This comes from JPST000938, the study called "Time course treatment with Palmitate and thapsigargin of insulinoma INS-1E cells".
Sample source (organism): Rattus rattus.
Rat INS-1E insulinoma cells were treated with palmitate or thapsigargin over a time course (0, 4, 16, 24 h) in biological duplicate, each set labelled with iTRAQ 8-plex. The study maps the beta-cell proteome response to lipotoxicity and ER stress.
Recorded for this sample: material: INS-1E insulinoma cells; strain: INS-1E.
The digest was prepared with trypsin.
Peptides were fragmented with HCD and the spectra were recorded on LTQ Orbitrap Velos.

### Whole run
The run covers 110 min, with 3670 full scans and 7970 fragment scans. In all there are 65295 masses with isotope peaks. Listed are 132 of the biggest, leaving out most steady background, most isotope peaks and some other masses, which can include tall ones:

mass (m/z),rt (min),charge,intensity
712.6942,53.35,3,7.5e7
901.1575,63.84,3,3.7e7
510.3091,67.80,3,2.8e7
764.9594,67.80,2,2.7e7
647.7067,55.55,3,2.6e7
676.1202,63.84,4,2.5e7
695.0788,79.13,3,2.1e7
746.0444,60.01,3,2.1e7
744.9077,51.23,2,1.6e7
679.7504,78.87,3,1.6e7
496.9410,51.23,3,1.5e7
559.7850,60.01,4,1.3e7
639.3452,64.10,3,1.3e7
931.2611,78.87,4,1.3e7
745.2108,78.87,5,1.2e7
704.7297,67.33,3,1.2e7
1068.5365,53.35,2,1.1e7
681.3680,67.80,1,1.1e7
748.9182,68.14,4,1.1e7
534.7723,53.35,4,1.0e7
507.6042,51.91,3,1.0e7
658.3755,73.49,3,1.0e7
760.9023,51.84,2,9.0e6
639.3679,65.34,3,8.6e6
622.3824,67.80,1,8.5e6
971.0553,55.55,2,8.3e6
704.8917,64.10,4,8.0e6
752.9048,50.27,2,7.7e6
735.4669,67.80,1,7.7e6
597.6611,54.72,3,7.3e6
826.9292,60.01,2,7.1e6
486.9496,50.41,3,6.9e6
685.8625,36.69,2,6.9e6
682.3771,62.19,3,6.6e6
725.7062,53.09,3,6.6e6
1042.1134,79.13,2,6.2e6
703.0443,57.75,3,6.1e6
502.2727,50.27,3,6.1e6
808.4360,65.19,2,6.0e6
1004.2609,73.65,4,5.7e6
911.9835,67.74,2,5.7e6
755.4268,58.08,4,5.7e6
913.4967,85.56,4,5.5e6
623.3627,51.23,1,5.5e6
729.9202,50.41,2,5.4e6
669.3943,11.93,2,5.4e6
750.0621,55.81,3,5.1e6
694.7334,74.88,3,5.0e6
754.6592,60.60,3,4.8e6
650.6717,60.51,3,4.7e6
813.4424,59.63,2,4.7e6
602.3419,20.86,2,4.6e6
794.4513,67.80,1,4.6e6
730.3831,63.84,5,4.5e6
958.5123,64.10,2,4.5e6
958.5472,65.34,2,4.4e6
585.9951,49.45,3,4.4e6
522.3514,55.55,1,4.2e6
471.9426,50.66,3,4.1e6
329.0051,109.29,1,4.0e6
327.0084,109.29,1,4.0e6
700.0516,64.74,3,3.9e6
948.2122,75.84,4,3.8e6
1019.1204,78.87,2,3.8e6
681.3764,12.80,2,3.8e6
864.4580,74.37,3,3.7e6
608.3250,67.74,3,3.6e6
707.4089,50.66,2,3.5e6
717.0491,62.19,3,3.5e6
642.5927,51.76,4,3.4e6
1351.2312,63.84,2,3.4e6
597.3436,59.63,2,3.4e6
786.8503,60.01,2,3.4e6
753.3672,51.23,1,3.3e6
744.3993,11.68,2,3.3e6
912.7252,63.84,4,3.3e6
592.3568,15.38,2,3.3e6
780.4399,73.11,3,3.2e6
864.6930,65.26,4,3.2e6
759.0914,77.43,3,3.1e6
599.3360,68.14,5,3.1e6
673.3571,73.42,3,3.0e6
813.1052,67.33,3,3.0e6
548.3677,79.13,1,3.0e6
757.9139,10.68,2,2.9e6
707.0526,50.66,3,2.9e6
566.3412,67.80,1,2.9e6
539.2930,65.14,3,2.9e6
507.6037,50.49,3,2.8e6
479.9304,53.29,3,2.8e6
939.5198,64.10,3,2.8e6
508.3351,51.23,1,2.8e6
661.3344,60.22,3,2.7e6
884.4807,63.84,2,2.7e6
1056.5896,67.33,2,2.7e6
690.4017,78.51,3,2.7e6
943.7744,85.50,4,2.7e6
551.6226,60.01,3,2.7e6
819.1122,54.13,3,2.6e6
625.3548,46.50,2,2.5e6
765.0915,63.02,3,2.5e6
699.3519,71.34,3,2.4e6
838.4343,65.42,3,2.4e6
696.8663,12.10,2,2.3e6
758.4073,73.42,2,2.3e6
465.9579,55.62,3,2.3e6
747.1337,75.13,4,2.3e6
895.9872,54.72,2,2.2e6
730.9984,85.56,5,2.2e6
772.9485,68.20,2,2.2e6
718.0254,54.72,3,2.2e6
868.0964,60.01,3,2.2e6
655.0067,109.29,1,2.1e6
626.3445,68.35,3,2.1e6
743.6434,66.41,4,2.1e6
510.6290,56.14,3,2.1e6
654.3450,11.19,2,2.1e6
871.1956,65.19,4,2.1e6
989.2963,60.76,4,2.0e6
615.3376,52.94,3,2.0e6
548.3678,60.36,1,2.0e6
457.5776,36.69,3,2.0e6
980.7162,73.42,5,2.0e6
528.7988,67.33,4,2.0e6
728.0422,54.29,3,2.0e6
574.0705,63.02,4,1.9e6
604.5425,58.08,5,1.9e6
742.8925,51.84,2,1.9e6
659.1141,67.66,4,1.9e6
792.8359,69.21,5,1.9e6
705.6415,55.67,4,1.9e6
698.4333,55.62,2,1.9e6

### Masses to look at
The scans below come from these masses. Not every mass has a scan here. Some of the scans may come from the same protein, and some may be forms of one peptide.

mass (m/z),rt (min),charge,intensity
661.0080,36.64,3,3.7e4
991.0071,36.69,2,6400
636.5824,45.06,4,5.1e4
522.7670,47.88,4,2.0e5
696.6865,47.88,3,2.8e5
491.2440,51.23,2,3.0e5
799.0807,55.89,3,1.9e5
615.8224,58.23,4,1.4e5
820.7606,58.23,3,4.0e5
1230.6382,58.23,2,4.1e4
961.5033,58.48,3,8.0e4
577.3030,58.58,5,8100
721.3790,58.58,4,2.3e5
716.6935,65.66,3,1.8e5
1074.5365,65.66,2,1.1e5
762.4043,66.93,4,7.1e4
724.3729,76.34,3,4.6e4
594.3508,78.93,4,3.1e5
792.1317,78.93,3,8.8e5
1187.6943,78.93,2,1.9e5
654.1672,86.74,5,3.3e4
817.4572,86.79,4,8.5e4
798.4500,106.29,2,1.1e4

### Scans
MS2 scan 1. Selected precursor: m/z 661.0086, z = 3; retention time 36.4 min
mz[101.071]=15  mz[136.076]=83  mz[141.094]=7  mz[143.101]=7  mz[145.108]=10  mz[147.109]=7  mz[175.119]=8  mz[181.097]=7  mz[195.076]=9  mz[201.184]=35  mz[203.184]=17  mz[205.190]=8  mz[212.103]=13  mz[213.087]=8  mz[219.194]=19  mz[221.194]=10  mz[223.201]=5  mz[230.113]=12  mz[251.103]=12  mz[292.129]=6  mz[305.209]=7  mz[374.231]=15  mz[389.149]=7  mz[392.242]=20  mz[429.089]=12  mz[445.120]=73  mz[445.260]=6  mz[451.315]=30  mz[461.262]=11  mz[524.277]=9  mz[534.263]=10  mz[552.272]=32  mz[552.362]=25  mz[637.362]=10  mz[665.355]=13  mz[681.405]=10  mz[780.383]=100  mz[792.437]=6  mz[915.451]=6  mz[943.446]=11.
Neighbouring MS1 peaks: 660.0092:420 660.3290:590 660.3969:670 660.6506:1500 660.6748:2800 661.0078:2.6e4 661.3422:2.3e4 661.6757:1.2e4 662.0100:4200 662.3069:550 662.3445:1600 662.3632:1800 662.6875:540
Annotation:
- y1+ +K(+304.21), 451.315
- y2+ +T, 552.362
- y3+ +E, 681.405
- b1+ +(+304.21)-S, 392.242
- b2+ +C(+57.02), 552.272
- b3+ +L, 665.355
- b4+ +D, 780.383
- b5+ +Y, 943.446
- y4-NH3+, 792.437
- b2-H2O+, 534.263
- a2+, 524.277
- a3+, 637.362
- a5+, 915.451
- int. QT-H2O, 212.103
- int. QT, 230.113
- int. YQ, 292.129
- int. C(+57.02)LD, 389.149
- Imm-Q, 101.071
- Imm-Y, 136.076
- cleaved tag, 305.209
Candidate: (+304.21)-SC(+57.02)LDYQTQETK(+304.21) (0.99)

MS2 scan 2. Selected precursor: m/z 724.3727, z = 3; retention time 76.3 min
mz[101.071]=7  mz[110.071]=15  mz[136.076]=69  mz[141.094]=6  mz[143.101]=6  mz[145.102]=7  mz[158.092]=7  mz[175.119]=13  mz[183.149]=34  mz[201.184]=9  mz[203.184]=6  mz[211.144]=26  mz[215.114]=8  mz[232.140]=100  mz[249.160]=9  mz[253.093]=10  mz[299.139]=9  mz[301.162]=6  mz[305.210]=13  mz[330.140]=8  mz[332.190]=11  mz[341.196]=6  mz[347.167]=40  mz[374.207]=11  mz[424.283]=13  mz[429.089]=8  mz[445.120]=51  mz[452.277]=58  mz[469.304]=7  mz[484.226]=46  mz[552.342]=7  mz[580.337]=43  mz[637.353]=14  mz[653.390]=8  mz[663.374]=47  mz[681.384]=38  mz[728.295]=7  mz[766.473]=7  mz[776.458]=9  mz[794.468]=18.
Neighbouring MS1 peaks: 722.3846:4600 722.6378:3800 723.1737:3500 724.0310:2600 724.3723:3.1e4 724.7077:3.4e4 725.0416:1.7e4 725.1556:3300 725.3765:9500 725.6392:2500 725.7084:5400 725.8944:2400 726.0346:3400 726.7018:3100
Annotation:
- y1+ +R, 175.119
- y2+ +G, 232.140
- y3+ +N(+0.98), 347.167
- y4+ +H, 484.226
- y6+ +ED, 728.295
- b1+ +(+304.21)-F, 452.277
- b2+ +Q, 580.337
- b3+ +T, 681.384
- b4+ +I, 794.468
- y1-NH3+, 158.092
- y2-NH3+, 215.114
- y3-NH3+, 330.140
- b3-H2O+, 663.374
- b4-H2O+, 776.458
- a1+, 424.283
- a2+, 552.342
- a3+, 653.390
- a4+, 766.473
- int. IP-CO, 183.149
- int. IP, 211.144
- int. DH, 253.093
- int. PLY, 374.207
- Imm-Q, 101.071
- Imm-H, 110.071
- Imm-Y, 136.076
- cleaved tag, 305.210
Candidate: (+304.21)-FQTIPLYYIEDHN(+0.98)GR (0.99)

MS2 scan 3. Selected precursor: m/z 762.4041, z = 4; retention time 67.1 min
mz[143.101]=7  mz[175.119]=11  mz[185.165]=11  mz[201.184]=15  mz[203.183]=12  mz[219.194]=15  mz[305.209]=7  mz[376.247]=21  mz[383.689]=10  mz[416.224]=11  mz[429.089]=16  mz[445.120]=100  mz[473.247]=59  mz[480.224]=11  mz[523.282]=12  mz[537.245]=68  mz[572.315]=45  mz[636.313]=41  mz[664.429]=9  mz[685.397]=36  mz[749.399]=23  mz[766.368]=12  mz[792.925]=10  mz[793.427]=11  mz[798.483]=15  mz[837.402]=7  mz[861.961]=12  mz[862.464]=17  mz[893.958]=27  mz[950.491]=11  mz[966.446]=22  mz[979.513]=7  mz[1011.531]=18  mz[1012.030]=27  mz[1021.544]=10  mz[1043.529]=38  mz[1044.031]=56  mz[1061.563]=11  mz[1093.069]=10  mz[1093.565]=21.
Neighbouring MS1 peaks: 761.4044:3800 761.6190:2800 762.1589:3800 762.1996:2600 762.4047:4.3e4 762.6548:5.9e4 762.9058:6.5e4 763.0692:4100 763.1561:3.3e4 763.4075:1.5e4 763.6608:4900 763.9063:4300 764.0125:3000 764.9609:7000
Annotation:
- y1+ +R, 175.119
- y4+ +GM(+15.99)T, 480.224
- y5+ +G, 537.245
- y6+ +V, 636.313
- y7+ +L, 749.399
- y8+ +I, 862.464
- b1+ +(+304.21)-A, 376.247
- b2+ +M(+15.99), 523.282
- b4+ +QD, 766.368
- b5+ +A, 837.402
- b6+ +E, 966.446
- b9++ +VSK(+304.21), 792.925
- b11++ +SD, 893.958
- b12++ +I, 950.491
- b14++ +GE, 1043.529
- b15++ +V, 1093.069
- y4-CH4SO+, 416.224
- y5-CH4SO+, 473.247
- y6-CH4SO+, 572.315
- y7-CH4SO+, 685.397
- y8-CH4SO+, 798.483
- cleaved tag, 305.209
- b9++ iso1, 793.427
- b14++ iso1, 1044.031
- b15++ iso1, 1093.565
Candidate: (+304.21)-AM(+15.99)QDAEVSK(+304.21)SDIGEVILVGGM(+15.99)TR (0.99)

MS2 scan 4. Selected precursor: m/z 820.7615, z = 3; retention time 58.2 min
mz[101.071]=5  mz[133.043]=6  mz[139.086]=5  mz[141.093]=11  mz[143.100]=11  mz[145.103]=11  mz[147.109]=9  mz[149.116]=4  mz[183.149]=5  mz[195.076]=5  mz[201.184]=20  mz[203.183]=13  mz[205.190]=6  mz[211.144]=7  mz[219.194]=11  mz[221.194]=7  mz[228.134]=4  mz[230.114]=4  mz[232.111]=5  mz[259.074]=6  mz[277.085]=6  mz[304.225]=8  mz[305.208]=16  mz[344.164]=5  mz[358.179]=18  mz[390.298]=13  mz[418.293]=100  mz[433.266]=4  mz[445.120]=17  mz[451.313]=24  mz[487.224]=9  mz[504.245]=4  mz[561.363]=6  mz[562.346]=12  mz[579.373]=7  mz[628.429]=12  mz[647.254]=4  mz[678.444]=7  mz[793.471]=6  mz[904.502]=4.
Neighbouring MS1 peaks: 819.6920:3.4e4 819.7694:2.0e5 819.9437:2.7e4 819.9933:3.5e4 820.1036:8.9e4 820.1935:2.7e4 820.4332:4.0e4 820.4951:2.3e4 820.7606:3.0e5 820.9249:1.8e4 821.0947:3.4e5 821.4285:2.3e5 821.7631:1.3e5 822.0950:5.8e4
Annotation:
- y1+ +K(+304.21), 451.313
- y2+ +Q, 579.373
- y3+ +V, 678.444
- y4+ +D, 793.471
- b1+ +(+304.21)-L, 418.293
- b3+ +PL, 628.429
- b5+ +M(+15.99)E, 904.502
- y2-H2O+, 561.363
- y2-NH3+, 562.346
- a1+, 390.298
- int. PL-CO, 183.149
- int. PL, 211.144
- int. VQ, 228.134
- int. TQ, 230.114
- int. M(+15.99)E-H2O, 259.074
- int. M(+15.99)E, 277.085
- int. PLM(+15.99), 358.179
- int. PLM(+15.99)E, 487.224
- int. PLM(+15.99)EC(+57.02), 647.254
- Imm-Q, 101.071
- Imm-C(cam), 133.043
- cleaved tag, 305.208
Candidate: (+304.21)-LPLM(+15.99)EC(+57.02)VQM(+15.99)TQDVQK(+304.21) (0.99)

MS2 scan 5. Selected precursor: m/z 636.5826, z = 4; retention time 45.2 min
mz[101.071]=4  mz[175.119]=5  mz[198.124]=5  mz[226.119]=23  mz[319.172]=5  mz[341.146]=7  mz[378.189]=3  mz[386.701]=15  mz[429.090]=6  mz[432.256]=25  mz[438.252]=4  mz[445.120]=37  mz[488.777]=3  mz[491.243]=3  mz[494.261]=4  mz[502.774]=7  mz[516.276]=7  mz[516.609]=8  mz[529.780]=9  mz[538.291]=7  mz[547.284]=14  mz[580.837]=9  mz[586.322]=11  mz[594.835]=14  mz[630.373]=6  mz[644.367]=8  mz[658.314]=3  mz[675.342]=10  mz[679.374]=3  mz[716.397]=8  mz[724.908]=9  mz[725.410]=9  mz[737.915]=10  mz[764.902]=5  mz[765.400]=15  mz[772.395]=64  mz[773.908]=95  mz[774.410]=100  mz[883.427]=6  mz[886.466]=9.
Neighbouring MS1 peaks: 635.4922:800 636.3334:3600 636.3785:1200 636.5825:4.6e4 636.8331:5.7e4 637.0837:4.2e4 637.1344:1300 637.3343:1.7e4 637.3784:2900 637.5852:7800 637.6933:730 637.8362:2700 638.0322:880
Annotation:
- y1+ +R, 175.119
- y3+ +GS, 319.172
- y4+ +L, 432.256
- y5+ +D, 547.284
- y6+ +Q, 675.342
- y7+ +P, 772.395
- y7++, 386.701
- b4++, 438.252
- b5++ +E, 502.774
- b6++ +A, 538.291
- b7++ +L, 594.835
- b8++ +V, 644.367
- b10++ +SG, 716.397
- b11++ +D, 773.908
- b11+++, 516.276
- b13++ +PQ, 886.466
- y6-NH3+, 658.314
- y7-NH3++, 378.189
- y8-NH3+, 883.427
- b5-NH3++, 494.261
- b6-NH3++, 529.780
- b7-NH3++, 586.322
- b9-NH3++, 679.374
- b11-H2O++, 764.902
- b11-NH3++, 765.400
- int. PQ-CO, 198.124
- int. PQ, 226.119
- int. DPQ, 341.146
- Imm-Q, 101.071
- b11+++ iso1, 516.609
- b11++ iso1, 774.410
Candidate: (+304.21)-RREEEALVSGDPQPQDLGSR (0.99)

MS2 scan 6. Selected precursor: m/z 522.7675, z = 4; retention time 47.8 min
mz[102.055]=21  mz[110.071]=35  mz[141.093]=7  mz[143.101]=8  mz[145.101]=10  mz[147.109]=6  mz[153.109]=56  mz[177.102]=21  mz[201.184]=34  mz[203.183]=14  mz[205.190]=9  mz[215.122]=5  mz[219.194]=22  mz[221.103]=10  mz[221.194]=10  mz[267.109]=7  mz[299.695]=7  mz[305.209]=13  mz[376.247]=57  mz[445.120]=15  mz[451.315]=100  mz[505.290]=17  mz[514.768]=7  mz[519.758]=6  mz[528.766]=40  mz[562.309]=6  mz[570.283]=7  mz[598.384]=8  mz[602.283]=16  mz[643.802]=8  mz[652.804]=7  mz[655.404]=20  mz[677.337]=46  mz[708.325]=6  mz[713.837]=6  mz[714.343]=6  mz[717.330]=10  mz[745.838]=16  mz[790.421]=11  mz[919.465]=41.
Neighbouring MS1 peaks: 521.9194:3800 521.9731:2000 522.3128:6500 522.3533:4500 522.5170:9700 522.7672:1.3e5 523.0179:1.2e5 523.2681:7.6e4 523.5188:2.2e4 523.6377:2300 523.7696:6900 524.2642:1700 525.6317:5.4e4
Annotation:
- y1+ +K(+304.21), 451.315
- y2+ +F, 598.384
- y2++, 299.695
- y3+ +G, 655.404
- b1+ +(+304.21)-A, 376.247
- b2+ +E, 505.290
- b3+ +G, 562.309
- b4+ +D, 677.337
- b5+ +I, 790.421
- b6+ +E, 919.465
- b7++ +H, 528.766
- b8++ +M(+15.99), 602.283
- b9++ +T, 652.804
- b10++ +E, 717.330
- b11++ +G, 745.838
- b7-H2O++, 519.758
- b9-H2O++, 643.802
- b10-H2O++, 708.325
- int. EH, 267.109
- Imm-E, 102.055
- Imm-H, 110.071
- cleaved tag, 305.209
Candidate: (+304.21)-AEGDIEHM(+15.99)TEGFK(+304.21) (0.99)

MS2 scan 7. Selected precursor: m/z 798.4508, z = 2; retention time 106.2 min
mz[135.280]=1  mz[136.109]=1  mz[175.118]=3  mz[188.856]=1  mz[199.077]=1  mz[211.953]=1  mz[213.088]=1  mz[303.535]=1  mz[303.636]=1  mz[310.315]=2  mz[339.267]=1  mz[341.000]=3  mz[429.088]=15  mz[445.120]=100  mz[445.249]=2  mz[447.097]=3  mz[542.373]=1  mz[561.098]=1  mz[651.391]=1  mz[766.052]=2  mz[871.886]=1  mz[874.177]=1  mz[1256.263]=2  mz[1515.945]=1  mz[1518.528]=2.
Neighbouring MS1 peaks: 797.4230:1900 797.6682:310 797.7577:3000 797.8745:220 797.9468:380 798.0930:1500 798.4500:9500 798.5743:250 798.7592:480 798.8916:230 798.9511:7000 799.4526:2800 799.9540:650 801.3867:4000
Annotation: no ion series assigned
Candidate: none found

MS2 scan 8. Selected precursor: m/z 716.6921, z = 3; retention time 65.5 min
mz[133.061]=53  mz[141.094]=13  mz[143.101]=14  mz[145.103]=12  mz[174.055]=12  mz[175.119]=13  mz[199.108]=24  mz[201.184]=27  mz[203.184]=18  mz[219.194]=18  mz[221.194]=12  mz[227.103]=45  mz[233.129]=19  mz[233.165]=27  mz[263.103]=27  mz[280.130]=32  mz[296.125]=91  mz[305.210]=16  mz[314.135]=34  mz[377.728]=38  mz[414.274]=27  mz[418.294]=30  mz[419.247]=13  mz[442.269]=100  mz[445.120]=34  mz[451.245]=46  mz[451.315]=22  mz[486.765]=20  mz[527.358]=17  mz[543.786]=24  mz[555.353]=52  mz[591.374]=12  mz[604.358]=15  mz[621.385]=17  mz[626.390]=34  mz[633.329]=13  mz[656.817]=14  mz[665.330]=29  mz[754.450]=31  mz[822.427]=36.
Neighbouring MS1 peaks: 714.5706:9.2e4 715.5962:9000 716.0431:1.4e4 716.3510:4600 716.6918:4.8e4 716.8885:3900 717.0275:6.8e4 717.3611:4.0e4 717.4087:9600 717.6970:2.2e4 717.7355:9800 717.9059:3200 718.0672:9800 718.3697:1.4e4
Annotation:
- y1+ +N, 133.061
- y2+ +F, 280.130
- b1+ +(+304.21)-H, 442.269
- b2+ +I, 555.353
- b3+ +A, 626.390
- b4+ +Q, 754.450
- b4++, 377.728
- b5++ +M(+15.99), 451.245
- b6++ +A, 486.765
- b7++ +N, 543.786
- b9++ +QD, 665.330
- y2-NH3+, 263.103
- b9-NH3++, 656.817
- a1+, 414.274
- a2+, 527.358
- int. PE-CO, 199.108
- int. PE, 227.103
- int. PES-H2O, 296.125
- int. PES, 314.135
- cleaved tag, 305.210
Candidate: (+304.21)-HIAQM(+15.99)ANQDPESILFN (0.99)

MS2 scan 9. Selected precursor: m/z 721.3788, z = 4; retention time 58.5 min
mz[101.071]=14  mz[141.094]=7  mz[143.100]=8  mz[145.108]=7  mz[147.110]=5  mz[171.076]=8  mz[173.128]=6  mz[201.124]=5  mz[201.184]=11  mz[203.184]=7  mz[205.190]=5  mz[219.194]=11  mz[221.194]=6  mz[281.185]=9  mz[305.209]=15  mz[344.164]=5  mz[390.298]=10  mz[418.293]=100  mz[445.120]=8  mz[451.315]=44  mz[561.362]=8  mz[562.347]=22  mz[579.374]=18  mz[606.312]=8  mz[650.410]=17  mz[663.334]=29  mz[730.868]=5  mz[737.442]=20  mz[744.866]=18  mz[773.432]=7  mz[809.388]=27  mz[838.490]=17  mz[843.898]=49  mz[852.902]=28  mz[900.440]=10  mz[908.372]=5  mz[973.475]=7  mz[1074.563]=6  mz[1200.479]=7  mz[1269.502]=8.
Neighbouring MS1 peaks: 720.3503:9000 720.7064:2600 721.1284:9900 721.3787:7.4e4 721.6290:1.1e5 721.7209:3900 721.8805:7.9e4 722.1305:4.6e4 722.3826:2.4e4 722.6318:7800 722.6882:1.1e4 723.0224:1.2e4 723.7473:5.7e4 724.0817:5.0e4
Annotation:
- y1+ +K(+304.21), 451.315
- y2+ +Q, 579.374
- y3+ +A, 650.410
- y4+ +S, 737.442
- y5+ +T, 838.490
- b1+ +(+304.21)-I, 418.293
- b4+ +PEE, 773.432
- b7+ +VSD, 1074.563
- b8++ +H, 606.312
- b9++ +N, 663.334
- b10++ +Y, 744.866
- b11++ +E, 809.388
- b12++ +S, 852.902
- b14++ +IQ, 973.475
- y2-H2O+, 561.362
- y2-NH3+, 562.347
- b12-H2O++, 843.898
- b13-H2O++, 900.440
- a1+, 390.298
- int. SI-CO, 173.128
- int. SI, 201.124
- Imm-Q, 101.071
- cleaved tag, 305.209
Candidate: (+304.21)-IPEEVSDHNYESIQVTSAQK(+304.21) (0.99)

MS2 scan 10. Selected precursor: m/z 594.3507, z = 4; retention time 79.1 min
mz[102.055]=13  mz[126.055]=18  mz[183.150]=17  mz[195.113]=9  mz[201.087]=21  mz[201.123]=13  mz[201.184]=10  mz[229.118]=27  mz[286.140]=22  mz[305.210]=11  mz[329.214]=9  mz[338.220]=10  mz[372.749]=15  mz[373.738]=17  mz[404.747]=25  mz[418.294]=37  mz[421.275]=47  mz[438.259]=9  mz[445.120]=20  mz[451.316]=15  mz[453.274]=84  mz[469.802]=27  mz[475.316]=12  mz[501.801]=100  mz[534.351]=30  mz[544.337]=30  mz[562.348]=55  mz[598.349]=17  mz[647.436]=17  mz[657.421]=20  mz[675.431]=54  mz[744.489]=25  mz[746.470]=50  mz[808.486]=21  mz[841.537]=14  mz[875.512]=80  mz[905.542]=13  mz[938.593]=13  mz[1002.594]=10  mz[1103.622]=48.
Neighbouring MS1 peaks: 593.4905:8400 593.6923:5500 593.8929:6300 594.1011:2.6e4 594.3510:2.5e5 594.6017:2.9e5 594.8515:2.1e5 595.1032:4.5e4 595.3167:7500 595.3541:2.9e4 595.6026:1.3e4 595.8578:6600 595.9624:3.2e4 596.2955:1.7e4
Annotation:
- y1+ +K(+304.21), 451.316
- y2+ +M(+15.99), 598.349
- y4+ +PI, 808.486
- y4++, 404.747
- y5+ +P, 905.542
- y5++, 453.274
- y6+ +P, 1002.594
- y6++, 501.801
- b1+ +(+304.21)-L, 418.294
- b2+ +G, 475.316
- b3+ +S, 562.348
- b4+ +I, 675.431
- b5+ +A, 746.470
- b6+ +E, 875.512
- b8+ +ID, 1103.622
- y4-CH4SO+, 744.489
- y4-CH4SO++, 372.749
- y5-CH4SO+, 841.537
- y5-CH4SO++, 421.275
- y6-CH4SO+, 938.593
- y6-CH4SO++, 469.802
- b3-H2O+, 544.337
- b4-H2O+, 657.421
- a3+, 534.351
- a4+, 647.436
- int. PP, 195.113
- int. AE, 201.087
- int. SI, 201.123
- int. ID, 229.118
- int. DLG, 286.140
- Imm-E, 102.055
- cleaved tag, 305.210
Candidate: (+304.21)-LGSIAEIDLGVPPPIM(+15.99)K(+304.21) (0.99)

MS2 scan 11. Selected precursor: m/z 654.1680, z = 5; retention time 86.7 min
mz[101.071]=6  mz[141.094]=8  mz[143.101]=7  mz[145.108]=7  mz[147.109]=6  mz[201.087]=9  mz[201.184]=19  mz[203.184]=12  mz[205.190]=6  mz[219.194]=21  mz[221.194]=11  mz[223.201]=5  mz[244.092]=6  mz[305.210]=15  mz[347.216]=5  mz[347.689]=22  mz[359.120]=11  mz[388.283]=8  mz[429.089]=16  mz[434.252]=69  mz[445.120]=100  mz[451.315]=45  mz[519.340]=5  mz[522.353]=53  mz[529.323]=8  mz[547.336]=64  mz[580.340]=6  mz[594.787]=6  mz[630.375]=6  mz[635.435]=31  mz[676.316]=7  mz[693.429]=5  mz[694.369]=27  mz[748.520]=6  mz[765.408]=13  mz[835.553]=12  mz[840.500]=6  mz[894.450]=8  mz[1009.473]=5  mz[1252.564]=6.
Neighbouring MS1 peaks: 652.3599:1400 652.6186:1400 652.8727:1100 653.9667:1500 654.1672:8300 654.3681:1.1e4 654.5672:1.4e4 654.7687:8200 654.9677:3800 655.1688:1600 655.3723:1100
Annotation:
- y1+ +K(+304.21), 451.315
- y2+ +A, 522.353
- y3+ +L, 635.435
- y4+ +L, 748.520
- y5+ +S, 835.553
- b1+ +(+304.21)-E, 434.252
- b2+ +I, 547.336
- b3+ +M(+15.99), 694.369
- b4+ +A, 765.408
- b5+ +E, 894.450
- b6+ +D, 1009.473
- b8+ +DQ, 1252.564
- b2-H2O+, 529.323
- b3-CH4SO+, 630.375
- a2+, 519.340
- int. AE, 201.087
- int. DQ, 244.092
- int. DDQ, 359.120
- int. M(+15.99)K(+304.21), 580.340
- int. LM(+15.99)K(+304.21), 693.429
- int. FLM(+15.99)K(+304.21), 840.500
- Imm-Q, 101.071
- cleaved tag, 305.210
Candidate: (+304.21)-EIM(+15.99)AEDDQVFLM(+15.99)K(+304.21)LQSLLAK(+304.21) (0.99)

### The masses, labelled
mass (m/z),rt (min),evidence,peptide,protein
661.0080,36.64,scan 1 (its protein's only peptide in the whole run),(+304.21)-SC(+57.02)LDYQTQETK(+304.21),Akap10 (rests on one peptide)
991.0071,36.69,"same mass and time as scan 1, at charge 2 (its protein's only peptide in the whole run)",(+304.21)-SC(+57.02)LDYQTQETK(+304.21),Akap10 (rests on one peptide)
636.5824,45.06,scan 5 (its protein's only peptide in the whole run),(+304.21)-RREEEALVSGDPQPQDLGSR,Cbx4 (rests on one peptide)
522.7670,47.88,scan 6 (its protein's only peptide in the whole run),(+304.21)-AEGDIEHM(+15.99)TEGFK(+304.21),Atxn10 (rests on one peptide)
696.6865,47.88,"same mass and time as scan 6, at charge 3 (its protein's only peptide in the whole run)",(+304.21)-AEGDIEHM(+15.99)TEGFK(+304.21),Atxn10 (rests on one peptide)
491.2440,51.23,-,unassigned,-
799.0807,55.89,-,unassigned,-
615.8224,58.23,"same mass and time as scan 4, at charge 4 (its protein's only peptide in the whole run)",(+304.21)-LPLM(+15.99)EC(+57.02)VQM(+15.99)TQDVQK(+304.21),Pfkp (rests on one peptide)
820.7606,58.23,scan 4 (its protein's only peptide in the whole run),(+304.21)-LPLM(+15.99)EC(+57.02)VQM(+15.99)TQDVQK(+304.21),Pfkp (rests on one peptide)
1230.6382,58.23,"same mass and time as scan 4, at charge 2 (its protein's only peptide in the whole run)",(+304.21)-LPLM(+15.99)EC(+57.02)VQM(+15.99)TQDVQK(+304.21),Pfkp (rests on one peptide)
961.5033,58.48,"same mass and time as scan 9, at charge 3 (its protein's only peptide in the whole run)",(+304.21)-IPEEVSDHNYESIQVTSAQK(+304.21),Ech1 (rests on one peptide)
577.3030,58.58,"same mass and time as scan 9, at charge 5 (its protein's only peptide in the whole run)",(+304.21)-IPEEVSDHNYESIQVTSAQK(+304.21),Ech1 (rests on one peptide)
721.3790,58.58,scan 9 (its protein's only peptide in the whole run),(+304.21)-IPEEVSDHNYESIQVTSAQK(+304.21),Ech1 (rests on one peptide)
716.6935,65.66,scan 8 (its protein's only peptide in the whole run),(+304.21)-HIAQM(+15.99)ANQDPESILFN,Clcn5 (rests on one peptide)
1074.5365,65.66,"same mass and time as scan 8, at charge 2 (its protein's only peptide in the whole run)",(+304.21)-HIAQM(+15.99)ANQDPESILFN,Clcn5 (rests on one peptide)
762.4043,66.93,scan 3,(+304.21)-AM(+15.99)QDAEVSK(+304.21)SDIGEVILVGGM(+15.99)TR,Hspa9
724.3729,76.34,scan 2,(+304.21)-FQTIPLYYIEDHN(+0.98)GR,Bms1
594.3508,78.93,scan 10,(+304.21)-LGSIAEIDLGVPPPIM(+15.99)K(+304.21),Srrt
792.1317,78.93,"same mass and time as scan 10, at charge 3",(+304.21)-LGSIAEIDLGVPPPIM(+15.99)K(+304.21),Srrt
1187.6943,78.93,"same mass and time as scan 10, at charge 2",(+304.21)-LGSIAEIDLGVPPPIM(+15.99)K(+304.21),Srrt
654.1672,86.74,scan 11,(+304.21)-EIM(+15.99)AEDDQVFLM(+15.99)K(+304.21)LQSLLAK(+304.21),Dync1li1
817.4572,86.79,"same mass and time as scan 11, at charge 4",(+304.21)-EIM(+15.99)AEDDQVFLM(+15.99)K(+304.21)LQSLLAK(+304.21),Dync1li1
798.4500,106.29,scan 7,unassigned,-